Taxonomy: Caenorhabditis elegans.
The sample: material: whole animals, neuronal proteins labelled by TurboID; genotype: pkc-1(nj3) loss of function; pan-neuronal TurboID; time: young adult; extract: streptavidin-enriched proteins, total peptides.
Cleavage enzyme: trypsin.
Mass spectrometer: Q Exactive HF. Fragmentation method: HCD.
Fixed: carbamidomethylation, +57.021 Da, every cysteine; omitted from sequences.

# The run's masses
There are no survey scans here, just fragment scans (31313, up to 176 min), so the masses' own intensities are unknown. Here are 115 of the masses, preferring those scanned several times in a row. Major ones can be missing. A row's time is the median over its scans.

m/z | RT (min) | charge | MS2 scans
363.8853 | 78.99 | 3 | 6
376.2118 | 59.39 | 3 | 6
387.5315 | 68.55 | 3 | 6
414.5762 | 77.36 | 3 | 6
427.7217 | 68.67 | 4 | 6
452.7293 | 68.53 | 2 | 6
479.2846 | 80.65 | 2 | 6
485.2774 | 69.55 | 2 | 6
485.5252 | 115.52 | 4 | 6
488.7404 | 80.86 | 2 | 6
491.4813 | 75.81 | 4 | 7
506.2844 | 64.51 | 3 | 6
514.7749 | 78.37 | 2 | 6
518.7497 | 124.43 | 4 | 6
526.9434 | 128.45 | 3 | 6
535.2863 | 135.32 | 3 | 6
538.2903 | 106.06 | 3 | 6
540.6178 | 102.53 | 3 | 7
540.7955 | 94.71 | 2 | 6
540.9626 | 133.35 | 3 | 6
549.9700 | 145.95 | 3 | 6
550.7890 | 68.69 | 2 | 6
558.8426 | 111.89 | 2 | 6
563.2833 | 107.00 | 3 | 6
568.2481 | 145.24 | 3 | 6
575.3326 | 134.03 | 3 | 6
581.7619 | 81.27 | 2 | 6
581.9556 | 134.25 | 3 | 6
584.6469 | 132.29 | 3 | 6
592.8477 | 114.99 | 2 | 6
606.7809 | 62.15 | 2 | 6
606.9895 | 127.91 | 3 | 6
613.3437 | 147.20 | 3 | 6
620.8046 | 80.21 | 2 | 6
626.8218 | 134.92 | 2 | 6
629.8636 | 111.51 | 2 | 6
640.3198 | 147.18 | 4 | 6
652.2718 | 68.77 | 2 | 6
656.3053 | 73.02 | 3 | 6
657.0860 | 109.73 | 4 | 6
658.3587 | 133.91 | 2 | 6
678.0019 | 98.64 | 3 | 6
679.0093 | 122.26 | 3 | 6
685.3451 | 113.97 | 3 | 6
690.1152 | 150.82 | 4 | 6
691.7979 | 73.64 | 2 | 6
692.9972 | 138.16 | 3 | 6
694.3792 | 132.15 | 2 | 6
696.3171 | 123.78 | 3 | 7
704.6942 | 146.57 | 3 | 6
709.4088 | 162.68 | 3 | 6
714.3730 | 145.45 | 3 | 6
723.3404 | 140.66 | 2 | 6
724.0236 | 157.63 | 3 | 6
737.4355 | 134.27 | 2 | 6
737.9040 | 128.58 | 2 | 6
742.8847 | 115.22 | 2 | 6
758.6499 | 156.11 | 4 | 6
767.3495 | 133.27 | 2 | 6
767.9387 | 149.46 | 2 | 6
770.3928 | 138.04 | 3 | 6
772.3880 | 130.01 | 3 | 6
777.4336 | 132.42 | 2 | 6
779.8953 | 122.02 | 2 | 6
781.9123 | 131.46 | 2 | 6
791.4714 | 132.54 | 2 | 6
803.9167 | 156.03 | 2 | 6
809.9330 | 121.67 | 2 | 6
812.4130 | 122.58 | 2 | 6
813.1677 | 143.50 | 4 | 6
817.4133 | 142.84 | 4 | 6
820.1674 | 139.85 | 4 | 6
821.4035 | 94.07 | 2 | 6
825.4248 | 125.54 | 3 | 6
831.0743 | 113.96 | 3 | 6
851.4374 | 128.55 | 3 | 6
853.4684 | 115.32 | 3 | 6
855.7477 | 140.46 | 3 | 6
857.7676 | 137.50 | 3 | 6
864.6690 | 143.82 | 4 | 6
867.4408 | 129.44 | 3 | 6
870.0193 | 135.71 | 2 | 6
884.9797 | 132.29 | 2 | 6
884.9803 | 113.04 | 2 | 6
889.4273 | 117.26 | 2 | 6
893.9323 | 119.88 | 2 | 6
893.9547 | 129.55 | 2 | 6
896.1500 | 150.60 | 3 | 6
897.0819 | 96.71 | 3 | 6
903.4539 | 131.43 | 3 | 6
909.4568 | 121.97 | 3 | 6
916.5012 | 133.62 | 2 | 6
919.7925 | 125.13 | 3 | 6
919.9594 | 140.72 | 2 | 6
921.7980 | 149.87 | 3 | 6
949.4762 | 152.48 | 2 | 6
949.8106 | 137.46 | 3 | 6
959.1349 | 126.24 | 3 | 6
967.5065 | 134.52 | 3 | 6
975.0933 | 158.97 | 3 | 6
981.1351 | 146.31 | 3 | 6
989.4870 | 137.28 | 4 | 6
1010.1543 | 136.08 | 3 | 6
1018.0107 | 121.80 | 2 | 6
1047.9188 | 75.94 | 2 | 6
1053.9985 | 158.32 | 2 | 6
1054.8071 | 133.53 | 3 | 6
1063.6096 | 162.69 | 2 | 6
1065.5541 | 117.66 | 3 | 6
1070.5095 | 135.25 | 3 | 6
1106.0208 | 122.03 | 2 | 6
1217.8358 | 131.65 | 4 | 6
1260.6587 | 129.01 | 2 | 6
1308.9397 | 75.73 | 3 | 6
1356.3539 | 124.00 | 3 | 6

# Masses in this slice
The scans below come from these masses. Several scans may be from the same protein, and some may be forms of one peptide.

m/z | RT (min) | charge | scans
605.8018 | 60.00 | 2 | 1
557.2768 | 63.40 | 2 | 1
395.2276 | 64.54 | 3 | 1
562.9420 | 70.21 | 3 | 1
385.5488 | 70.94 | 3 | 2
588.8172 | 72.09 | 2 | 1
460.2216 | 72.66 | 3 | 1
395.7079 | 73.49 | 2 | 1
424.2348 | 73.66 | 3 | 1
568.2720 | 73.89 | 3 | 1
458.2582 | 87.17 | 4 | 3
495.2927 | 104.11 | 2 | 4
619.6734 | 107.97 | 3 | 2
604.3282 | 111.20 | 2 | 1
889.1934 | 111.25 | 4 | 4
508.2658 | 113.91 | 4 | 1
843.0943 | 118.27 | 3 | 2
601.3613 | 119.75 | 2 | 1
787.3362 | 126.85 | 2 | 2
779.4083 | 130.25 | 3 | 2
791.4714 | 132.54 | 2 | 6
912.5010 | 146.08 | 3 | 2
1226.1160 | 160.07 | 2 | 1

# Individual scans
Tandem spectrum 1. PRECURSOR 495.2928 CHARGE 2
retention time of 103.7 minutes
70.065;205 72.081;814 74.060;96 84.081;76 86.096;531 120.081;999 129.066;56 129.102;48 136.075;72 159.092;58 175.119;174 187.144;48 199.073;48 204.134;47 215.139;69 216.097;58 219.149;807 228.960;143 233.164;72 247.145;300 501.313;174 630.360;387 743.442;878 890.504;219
Candidates, best first:
1. VFLENVIR [99%]
Protein: Histone H4 (his-1, P62784)
Matched peaks: immonium F (120.08); y6 (743.44); immonium V (72.08); a2 (219.15); immonium L/I (86.10); y5 (630.36); b2 (247.15); y7 (890.50); y1 (175.12); y4 (501.31)

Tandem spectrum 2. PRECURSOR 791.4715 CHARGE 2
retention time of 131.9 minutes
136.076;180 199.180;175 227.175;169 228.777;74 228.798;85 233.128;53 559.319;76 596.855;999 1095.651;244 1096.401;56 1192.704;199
Candidates, best first:
1. LIYPPINVLPSLSR [90%]
Protein: V-type proton ATPase subunit B 1 (vha-12, Q19626)
Matched peaks: y11^2+ (596.86); y10 (1095.65); y11 (1192.70); immonium Y (136.08); a2 (199.18); b2 (227.18); y5 (559.32)

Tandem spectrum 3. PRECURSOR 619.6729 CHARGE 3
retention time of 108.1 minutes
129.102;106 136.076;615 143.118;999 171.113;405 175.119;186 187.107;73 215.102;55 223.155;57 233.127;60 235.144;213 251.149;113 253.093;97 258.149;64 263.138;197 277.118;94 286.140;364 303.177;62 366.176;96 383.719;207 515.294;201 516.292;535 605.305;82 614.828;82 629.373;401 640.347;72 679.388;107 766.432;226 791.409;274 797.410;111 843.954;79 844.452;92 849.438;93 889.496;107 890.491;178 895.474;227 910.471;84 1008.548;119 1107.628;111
Candidates, best first:
1. GLDVDHLVIEHINVQR [99%]
Protein: Large ribosomal subunit protein uL22 (rpl-17, Q9BL19)
Matched peaks: a2 (143.12); y4 (516.29); b2 (171.11); y5 (629.37); b3 (286.14); y7 (895.47); y6 (766.43); y6^2+ (383.72); y1 (175.12); y8 (1008.55); internal-HL (251.15); y9 (1107.63); y11^2+ (679.39); internal-DH (253.09); internal-DHL (366.18); b8 (849.44); y14^2+ isotope (844.45); y14^2+ (843.95); internal-DV-CO (187.11); y2 (303.18); internal-HL-CO (223.16); internal-DV (215.10)

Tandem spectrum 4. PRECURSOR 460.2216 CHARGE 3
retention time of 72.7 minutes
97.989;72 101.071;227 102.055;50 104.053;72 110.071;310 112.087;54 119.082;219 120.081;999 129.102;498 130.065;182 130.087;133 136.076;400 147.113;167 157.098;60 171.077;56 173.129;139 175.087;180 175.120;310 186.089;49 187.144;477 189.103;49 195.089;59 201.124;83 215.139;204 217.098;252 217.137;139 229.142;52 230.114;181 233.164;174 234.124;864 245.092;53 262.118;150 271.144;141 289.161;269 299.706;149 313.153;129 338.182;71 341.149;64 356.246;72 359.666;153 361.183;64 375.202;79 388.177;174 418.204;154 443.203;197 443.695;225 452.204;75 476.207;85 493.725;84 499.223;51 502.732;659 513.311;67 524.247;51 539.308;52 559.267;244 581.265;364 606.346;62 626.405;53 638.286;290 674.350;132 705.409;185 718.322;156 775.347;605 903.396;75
Candidates, best first:
1. NFITQGHYENR [99%]
Protein: V-type proton ATPase subunit B 1 (vha-12, Q19626)
Matched peaks: immonium F (120.08); a2 (234.12); y8^2+ (502.73); y6 (775.35); internal-IT-CO (187.14); immonium Y (136.08); y4 (581.27); immonium H (110.07); y1 (175.12); y2 (289.16); y9^2+ (559.27); immonium Q (101.07); y7-NH3^2+ (443.70); internal-IT (215.14); y7-H2O^2+ (443.20); internal-TQ (230.11); y6^2+ (388.18); y5 (718.32); y3 (418.20); y5^2+ (359.67); b2 (262.12); y8-H2O^2+ (493.73); b3 (375.20); y7^2+ (452.20); y7 (903.40); internal-GH (195.09); immonium R-NH3 (112.09); b2-NH3 (245.09); immonium E (102.06); internal-QG (186.09)

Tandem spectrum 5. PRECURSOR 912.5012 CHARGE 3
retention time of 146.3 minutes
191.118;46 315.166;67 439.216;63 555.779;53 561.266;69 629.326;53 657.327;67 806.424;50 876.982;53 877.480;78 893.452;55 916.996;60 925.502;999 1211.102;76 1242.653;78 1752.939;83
Candidates, best first:
1. AFDNLLIVPPGSGIVHQVNLEYLAR [60%]
Protein: Cytoplasmic aconitate hydratase (aco-1, Q23500), if the peptide is right
Matched peaks: y17^2+ (925.50); y16 (1752.94); y16^2+ isotope (877.48); y10 (1242.65); b5 (561.27); internal-GSGI (315.17); b6-NH3 (657.33); y17-NH3^2+ (917.00); y16^2+ (876.98); a2 (191.12)

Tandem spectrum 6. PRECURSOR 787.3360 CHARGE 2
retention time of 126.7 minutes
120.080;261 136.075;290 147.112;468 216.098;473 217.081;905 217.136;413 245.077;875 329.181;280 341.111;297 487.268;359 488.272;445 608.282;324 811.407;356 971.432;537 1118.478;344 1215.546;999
Candidates, best first:
1. DENPFCLDCYLK [90%]
Protein: TEStin (Human testis-derived transcript) homolog (tes-1, Q17525)
Matched peaks: y9 (1215.55); a2 (217.08); b2 (245.08); y7 (971.43); y1 (147.11); y6 (811.41); y9^2+ (608.28); b3-H2O (341.11); immonium Y (136.08); immonium F (120.08)

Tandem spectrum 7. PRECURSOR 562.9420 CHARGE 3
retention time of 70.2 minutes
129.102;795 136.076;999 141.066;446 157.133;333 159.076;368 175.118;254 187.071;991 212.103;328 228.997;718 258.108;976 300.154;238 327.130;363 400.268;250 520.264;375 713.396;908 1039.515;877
Candidates, best first:
1. ADALYNPNDPTDRPK [90%]
Protein: GYF domain-containing protein gyf-1 (gyf-1, Q09237)
Matched peaks: immonium Y (136.08); b2 (187.07); b3 (258.11); y6 (713.40); y9 (1039.52); y1-H2O (129.10); y9^2+ (520.26); a2 (159.08); internal-PND (327.13); internal-NP (212.10); y3 (400.27); internal-DAL (300.15)

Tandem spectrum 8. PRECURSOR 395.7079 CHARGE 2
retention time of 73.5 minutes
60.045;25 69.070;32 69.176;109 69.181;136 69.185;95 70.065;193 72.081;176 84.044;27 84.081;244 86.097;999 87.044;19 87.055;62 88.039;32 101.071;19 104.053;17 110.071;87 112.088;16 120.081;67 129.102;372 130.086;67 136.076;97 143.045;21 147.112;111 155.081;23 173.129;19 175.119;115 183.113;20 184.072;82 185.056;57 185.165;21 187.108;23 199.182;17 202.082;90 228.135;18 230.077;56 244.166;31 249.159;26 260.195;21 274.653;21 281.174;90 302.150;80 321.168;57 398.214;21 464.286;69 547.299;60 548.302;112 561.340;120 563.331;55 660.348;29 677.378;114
Candidates, best first:
1. NDPGFLK [50%]
Protein: Mitochondrial prohibitin complex protein 2 (phb-2, P50093), if the peptide is right
Matched peaks: immonium L/I (86.10); y1-H2O (129.10); immonium K-NH3 (84.08); immonium P (70.07); y5 (561.34); y1 (147.11); a2 (202.08); y5^2+ (281.17); internal-PGF (302.15); y4 (464.29); y1-NH3 (130.09); immonium F (120.08); a1 (87.06); b2 (230.08); immonium D (88.04); internal-PG (155.08); y2 (260.20)

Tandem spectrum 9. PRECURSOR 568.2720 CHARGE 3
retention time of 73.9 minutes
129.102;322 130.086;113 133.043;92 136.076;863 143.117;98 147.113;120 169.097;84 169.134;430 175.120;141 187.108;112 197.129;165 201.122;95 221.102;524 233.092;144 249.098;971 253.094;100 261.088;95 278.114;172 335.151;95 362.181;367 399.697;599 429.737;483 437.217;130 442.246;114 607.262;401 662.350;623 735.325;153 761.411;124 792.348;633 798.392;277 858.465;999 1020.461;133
Candidates, best first:
1. (-17.03)-QHILAHDIGQGSQCR [99%]
Protein: TEStin (Human testis-derived transcript) homolog (tes-1, Q17525)
Matched peaks: b2 (249.10); y7 (792.35); b7^2+ (399.70); a2 (221.10); y5 (607.26); b3 (362.18); b7 (798.39); y6 (735.33); y1 (175.12); y9 (1020.46); internal-LAHD (437.22); internal-HD (253.09); y2 (335.15); immonium C(cam) (133.04)

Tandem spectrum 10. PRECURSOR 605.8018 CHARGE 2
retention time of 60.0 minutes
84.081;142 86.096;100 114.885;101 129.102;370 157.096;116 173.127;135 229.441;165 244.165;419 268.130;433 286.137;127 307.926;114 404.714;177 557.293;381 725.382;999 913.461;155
Candidates, best first:
1. EAPSTPAPSEPK [90%]
Protein: Methionine--tRNA ligase, cytoplasmic (mars-1, Q20970)
Matched peaks: y7 (725.38); internal-PST-H2O (268.13); y2 (244.17); y5 (557.29); y1-H2O (129.10); y8-H2O^2+ (404.71); y9 (913.46); immonium K-NH3 (84.08); internal-PST (286.14)

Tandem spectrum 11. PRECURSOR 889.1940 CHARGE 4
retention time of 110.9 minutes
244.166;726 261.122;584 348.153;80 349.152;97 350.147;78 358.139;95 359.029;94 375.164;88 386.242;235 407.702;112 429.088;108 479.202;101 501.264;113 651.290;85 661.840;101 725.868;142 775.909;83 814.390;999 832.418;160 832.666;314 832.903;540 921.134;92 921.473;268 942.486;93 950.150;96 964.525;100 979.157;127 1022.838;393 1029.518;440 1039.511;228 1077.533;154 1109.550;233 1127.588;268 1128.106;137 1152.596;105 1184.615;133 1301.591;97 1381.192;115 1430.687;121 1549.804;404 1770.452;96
Candidates, best first:
1. INPYMSSPCHIEVILAEKEDVVSKPTDDAAPK [90%]
Protein: Large ribosomal subunit protein uL22 (rpl-17, Q9BL19)
Matched peaks: y8 (814.39); y2 (244.17); internal-PY (261.12); y10 (1029.52); y28^3+ (1022.84); y25^3+ isotope (921.47); y21^2+ (1127.59); y4 (386.24); y30^3+ (1109.55); y27^3+ (979.16); y25^2+ (1381.19); y5 (501.26); y8^2+ (407.70); y26^3+ (950.15); y9 (942.49); y25^3+ (921.13); internal-NPY (375.16)

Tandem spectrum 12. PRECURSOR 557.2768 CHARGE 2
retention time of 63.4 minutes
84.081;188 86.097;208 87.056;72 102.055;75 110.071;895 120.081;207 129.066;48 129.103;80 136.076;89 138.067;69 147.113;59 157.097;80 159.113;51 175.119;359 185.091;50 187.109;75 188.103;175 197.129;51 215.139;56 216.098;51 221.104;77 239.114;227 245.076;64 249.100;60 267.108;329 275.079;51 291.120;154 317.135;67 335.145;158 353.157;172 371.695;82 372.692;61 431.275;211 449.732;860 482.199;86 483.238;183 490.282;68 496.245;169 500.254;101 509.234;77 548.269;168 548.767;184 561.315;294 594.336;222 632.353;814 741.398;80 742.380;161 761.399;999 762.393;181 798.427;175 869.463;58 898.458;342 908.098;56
Candidates, best first:
1. NTHEAAMALR [99%]
Protein: Large ribosomal subunit protein uL22 (rpl-17, Q9BL19)
Matched peaks: y7 (761.40); immonium H (110.07); y8^2+ (449.73); y6 (632.35); y1 (175.12); y8 (898.46); internal-HE (267.11); y5 (561.32); internal-TH (239.11); immonium L/I (86.10); precursor-NH3^2+ (548.77); a2 (188.10); b3 (353.16); precursor-H2O^2+ (548.27); b3-H2O (335.15); y9^2+ (500.25); b4 (482.20); internal-TH-H2O (221.10); immonium E (102.06); a1 (87.06); y4 (490.28); y7-NH3^2+ (372.69); internal-HE-H2O (249.10); b2 (216.10)
Probably mixed in: EDAGFYAGKR/2 at m/z 557.27, with b2 (245.08); y4 (431.28); y5 (594.34); y7 (798.43); y8 (869.46)

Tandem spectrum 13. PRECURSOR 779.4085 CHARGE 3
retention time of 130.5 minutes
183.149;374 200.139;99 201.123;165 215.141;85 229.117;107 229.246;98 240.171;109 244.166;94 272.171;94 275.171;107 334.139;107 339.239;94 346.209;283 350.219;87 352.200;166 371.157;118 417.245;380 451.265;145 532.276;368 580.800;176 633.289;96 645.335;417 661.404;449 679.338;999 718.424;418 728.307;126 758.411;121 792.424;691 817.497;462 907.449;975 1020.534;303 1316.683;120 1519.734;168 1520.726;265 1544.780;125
Candidates, best first:
1. VGPITLHVPSGEELDIFDAAQK [90%]
Protein: Cytoplasmic aconitate hydratase (aco-1, Q23500)
Matched peaks: y6 (679.34); y8 (907.45); y7 (792.42); b8 (817.50); internal-PITLHV (661.40); b7 (718.42); y4 (417.25); y5 (532.28); y9 (1020.53); y3 (346.21); y14 isotope (1520.73); y14 (1519.73); internal-TLH (352.20); internal-LD-CO (201.12); internal-TLHV (451.27); b15 (1544.78); b13 (1316.68); internal-PSGE (371.16); y2 (275.17); internal-LD (229.12); internal-FDA (334.14); internal-LHV (350.22); internal-IT (215.14)

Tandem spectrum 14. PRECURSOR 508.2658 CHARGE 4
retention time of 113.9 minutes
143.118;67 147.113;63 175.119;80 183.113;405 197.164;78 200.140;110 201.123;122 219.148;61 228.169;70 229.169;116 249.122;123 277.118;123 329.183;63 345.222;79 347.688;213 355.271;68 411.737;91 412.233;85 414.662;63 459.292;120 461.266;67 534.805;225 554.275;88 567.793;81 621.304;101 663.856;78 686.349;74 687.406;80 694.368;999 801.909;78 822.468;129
Candidates, best first:
1. EVAKFEEEFVKPQFFR [90%]
Protein: Cytoplasmic aconitate hydratase (aco-1, Q23500)
Matched peaks: y5 (694.37); y8^2+ (534.81); y5^2+ (347.69); y6 (822.47); internal-FE (277.12); internal-FE-CO (249.12); a2 (201.12); internal-AK (200.14); y6^2+ (411.74); y1 (175.12); y12^2+ (801.91); y10^2+ (663.86); b6-H2O (686.35); internal-VK (228.17); y7^2+ (461.27)

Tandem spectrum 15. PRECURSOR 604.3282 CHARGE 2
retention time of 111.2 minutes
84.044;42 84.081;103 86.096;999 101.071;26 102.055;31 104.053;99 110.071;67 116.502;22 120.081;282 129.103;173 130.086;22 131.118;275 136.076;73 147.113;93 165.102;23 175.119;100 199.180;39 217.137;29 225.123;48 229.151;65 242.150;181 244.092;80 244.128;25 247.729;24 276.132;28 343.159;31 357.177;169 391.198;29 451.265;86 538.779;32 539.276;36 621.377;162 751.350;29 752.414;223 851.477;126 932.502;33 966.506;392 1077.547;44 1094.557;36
Candidates, best first:
1. IQDVMGIYIR [99%]
Protein: Activator of Hsp90 ATPase AHSA1-like N-terminal domain-containing protein (ahsa-1, Q93168)
Matched peaks: immonium L/I (86.10); y8 (966.51); y6 (752.41); b2 (242.15); b3 (357.18); y5 (621.38); y7 (851.48); y1 (175.12); immonium M (104.05); y3 (451.27); internal-QD (244.09); immonium Y (136.08); b2-NH3 (225.12); y9-NH3 (1077.55); immonium Q-NH3 (84.04); y9 (1094.56); y9-NH3^2+ (539.28); y9-H2O^2+ (538.78); internal-QDV (343.16); immonium Q (101.07)

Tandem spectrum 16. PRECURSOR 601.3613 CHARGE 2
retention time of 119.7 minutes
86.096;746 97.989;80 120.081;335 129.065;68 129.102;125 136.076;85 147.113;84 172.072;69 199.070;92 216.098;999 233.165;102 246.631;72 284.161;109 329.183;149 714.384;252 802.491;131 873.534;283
Candidates, best first:
1. TNLASTLLQLK [90%]
Protein: Probable pre-mRNA-splicing factor ATP-dependent RNA helicase mog-5 (mog-5, Q09530)
Matched peaks: b2 (216.10); immonium L/I (86.10); y8 (873.53); b3 (329.18); y1-H2O (129.10); b2-NH3 (199.07); y1 (147.11)

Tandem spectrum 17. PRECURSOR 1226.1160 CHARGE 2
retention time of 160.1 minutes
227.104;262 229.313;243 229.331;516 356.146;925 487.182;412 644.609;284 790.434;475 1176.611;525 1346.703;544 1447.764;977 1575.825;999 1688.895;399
Candidates, best first:
1. IYPEEMIQTGISAIDVMNSIAR [90%]
Protein: V-type proton ATPase subunit B 1 (vha-12, Q19626) (or a close relative)
Matched peaks: y15 (1575.83); y14 (1447.76); internal-PEE (356.15); y13 (1346.70); y11 (1176.61); y7 (790.43); y16 (1688.90); internal-PE (227.10)

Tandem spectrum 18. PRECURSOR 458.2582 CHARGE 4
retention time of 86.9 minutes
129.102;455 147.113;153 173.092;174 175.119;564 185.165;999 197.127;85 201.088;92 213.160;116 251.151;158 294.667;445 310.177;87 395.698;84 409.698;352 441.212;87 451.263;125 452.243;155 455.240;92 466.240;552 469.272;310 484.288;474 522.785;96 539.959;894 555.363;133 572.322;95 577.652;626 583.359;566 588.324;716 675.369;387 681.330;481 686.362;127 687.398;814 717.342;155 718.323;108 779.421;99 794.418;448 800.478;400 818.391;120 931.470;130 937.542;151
Candidates, best first:
1. VLSRPNPEHLVHIYR [99%]
Protein: Mitochondrial prohibitin complex protein 2 (phb-2, P50093)
Matched peaks: a2 (185.17); y13^3+ (539.96); y5 (687.40); y4 (588.32); y14^3+ (577.65); y1 (175.12); y4^2+ (294.67); y6 (800.48); y7^2+ (469.27); internal-HL (251.15); y7 (937.54); y3 (451.26); b2 (213.16); b10^2+ (572.32); internal-SRPN (455.24)

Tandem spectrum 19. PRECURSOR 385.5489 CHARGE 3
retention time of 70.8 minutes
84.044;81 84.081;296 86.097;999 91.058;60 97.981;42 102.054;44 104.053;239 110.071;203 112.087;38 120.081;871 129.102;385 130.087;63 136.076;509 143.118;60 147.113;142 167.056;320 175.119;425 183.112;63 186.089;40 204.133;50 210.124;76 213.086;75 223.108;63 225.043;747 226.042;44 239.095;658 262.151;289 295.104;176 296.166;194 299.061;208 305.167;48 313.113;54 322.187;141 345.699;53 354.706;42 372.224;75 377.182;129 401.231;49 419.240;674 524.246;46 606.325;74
Candidates, best first:
1. EHKEIVPFR [40%]
Protein: Large ribosomal subunit protein uL22 (rpl-17, Q9BL19), if the peptide is right
Matched peaks: immonium L/I (86.10); immonium F (120.08); y3 (419.24); y1 (175.12); immonium K-NH3 (84.08); immonium H (110.07); y2 (322.19); immonium E-H2O (84.04); y3^2+ (210.12); y3-H2O (401.23); b4 (524.25); a1 (102.05); immonium R-NH3 (112.09)

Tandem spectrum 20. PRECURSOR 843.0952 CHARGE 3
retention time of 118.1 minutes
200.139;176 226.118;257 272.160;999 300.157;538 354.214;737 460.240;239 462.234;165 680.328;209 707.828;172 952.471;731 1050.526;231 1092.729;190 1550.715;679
Candidates, best first:
1. (+42.01)-SGIQPVPGAKPLSMWQQYGPSEK [90%]
Protein: Putative tricarboxylate transport protein, mitochondrial (K11H3.3, P34519)
Matched peaks: a3 (272.16); internal-PGAK (354.21); y17^2+ (952.47); y13 (1550.72); b3 (300.16); internal-QP (226.12); y4 (460.24); y19^2+ (1050.53); y6 (680.33); internal-AK (200.14)

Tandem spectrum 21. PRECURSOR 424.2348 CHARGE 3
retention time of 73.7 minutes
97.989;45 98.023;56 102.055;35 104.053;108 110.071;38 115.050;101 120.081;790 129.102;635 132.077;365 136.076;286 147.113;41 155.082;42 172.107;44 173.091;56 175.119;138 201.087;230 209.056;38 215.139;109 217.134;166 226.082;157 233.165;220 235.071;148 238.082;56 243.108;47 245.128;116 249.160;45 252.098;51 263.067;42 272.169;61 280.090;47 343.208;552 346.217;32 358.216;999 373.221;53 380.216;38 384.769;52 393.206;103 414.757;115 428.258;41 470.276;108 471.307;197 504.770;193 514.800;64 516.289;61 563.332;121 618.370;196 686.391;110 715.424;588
Candidates, best first:
1. NQAEIPFKPAR [99%]
Protein: Cytoplasmic aconitate hydratase (aco-1, Q23500)
Matched peaks: y6^2+ (358.22); immonium F (120.08); y6 (715.42); y3 (343.21); internal-AE (201.09); y4 (471.31); y5 (618.37); internal-PF-CO (217.13); b2-NH3 (226.08); y1 (175.12); internal-PF (245.13); y7^2+ (414.76); y8-H2O^2+ (470.28); y9^2+ (514.80); internal-AE-CO (173.09); internal-PFK (373.22); b2 (243.11); y3^2+ (172.11); immonium E (102.06)

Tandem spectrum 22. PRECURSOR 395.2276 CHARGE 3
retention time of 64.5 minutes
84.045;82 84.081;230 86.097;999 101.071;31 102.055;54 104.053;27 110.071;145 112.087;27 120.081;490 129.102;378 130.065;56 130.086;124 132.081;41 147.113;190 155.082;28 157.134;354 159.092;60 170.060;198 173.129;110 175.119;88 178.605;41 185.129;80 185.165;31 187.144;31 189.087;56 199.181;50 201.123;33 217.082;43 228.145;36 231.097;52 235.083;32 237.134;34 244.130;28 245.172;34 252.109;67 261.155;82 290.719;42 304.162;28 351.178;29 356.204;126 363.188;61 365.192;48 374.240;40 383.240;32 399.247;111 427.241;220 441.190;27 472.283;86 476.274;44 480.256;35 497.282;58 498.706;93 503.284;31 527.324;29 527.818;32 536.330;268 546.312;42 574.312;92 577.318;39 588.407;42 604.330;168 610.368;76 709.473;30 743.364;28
Candidates, best first:
1. RAQAFLNHVK [99%]
Protein: Large ribosomal subunit protein uL22 (rpl-17, Q9BL19)
Matched peaks: immonium L/I (86.10); immonium F (120.08); y1-H2O (129.10); immonium K-NH3 (84.08); b4 (427.24); y1 (147.11); immonium H (110.07); b3 (356.20); y1-NH3 (130.09); a4 (399.25); b5 (574.31); immonium Q-NH3 (84.05); y5 (610.37); internal-NH (252.11); y4 (497.28); internal-LNH (365.19); a5 (546.31); b3^2+ (178.61); b2 (228.15); y4-NH3 (480.26); internal-HV (237.13); y3 (383.24); immonium Q (101.07); internal-NHV (351.18); immonium R-NH3 (112.09)
Probably mixed in: LKRPLTLSEK/3 at m/z 395.58, with y3 (363.19); y4 (476.27); y5 (577.32); b6 (709.47)

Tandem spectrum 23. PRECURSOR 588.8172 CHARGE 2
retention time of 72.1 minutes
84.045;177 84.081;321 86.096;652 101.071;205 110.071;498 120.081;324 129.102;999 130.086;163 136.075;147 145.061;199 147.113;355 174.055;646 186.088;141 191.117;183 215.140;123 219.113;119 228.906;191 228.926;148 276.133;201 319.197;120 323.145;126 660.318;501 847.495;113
Candidates, best first:
1. AFGLKPEDATK [99%]
Protein: Cytoplasmic aconitate hydratase (aco-1, Q23500)
Matched peaks: y1-H2O (129.10); immonium L/I (86.10); y6 (660.32); y1 (147.11); immonium F (120.08); immonium K-NH3 (84.08); b3 (276.13); a2 (191.12); immonium E-H2O (84.05); y1-NH3 (130.09); y3 (319.20); b2 (219.11)

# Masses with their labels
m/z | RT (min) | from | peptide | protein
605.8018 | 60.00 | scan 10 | EAPSTPAPSEPK | mars-1
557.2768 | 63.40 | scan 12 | NTHEAAMALR | rpl-17
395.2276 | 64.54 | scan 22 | RAQAFLNHVK | rpl-17
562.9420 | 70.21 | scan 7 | ADALYNPNDPTDRPK | gyf-1
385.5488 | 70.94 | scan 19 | EHKEIVPFR (only a guess) | rpl-17, if the peptide is right
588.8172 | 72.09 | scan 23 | AFGLKPEDATK | aco-1
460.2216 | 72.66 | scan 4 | NFITQGHYENR | vha-12
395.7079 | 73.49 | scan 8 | NDPGFLK (uncertain) | phb-2, if the peptide is right
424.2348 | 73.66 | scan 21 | NQAEIPFKPAR | aco-1
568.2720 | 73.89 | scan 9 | (-17.03)-QHILAHDIGQGSQCR | tes-1
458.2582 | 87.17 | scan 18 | VLSRPNPEHLVHIYR | phb-2
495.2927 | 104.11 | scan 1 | VFLENVIR | his-1
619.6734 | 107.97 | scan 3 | GLDVDHLVIEHINVQR | rpl-17
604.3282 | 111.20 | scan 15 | IQDVMGIYIR | ahsa-1
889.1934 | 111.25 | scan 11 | INPYMSSPCHIEVILAEKEDVVSKPTDDAAPK | rpl-17
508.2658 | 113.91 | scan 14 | EVAKFEEEFVKPQFFR | aco-1
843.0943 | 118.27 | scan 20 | (+42.01)-SGIQPVPGAKPLSMWQQYGPSEK | K11H3.3
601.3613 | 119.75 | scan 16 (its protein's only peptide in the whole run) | TNLASTLLQLK | mog-5 (rests on one peptide)
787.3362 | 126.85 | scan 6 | DENPFCLDCYLK | tes-1
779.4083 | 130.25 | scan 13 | VGPITLHVPSGEELDIFDAAQK | aco-1
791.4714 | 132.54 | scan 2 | LIYPPINVLPSLSR | vha-12
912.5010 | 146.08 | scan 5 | AFDNLLIVPPGSGIVHQVNLEYLAR (uncertain) | aco-1, if the peptide is right
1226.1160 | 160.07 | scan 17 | IYPEEMIQTGISAIDVMNSIAR | vha-12 (or a close relative)

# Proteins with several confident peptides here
- Scans 2, 4 and 17: 3 peptides of V-type proton ATPase subunit B 1 (vha-12, Q19626). These scans cover residues 146-167, 367-380 and 441-451 of its 491 residues. 1 of the peptides could also come from a close relative.
- Scans 3, 11, 12 and 22: 4 peptides of Large ribosomal subunit protein uL22 (rpl-17, Q9BL19). These scans cover residues 30-39, 45-54, 108-123 and 138-169 of its 187 residues. Scan 19 may belong here too.
- Scans 6 and 9: 2 peptides of TEStin (Human testis-derived transcript) homolog (tes-1, Q17525). These scans cover residues 29-43 and 380-391 of its 465 residues.
- Scans 13, 14, 21 and 23: 4 peptides of Cytoplasmic aconitate hydratase (aco-1, Q23500). These scans cover residues 70-80, 400-410, 593-608 and 735-756 of its 887 residues. Scan 5 may belong here too.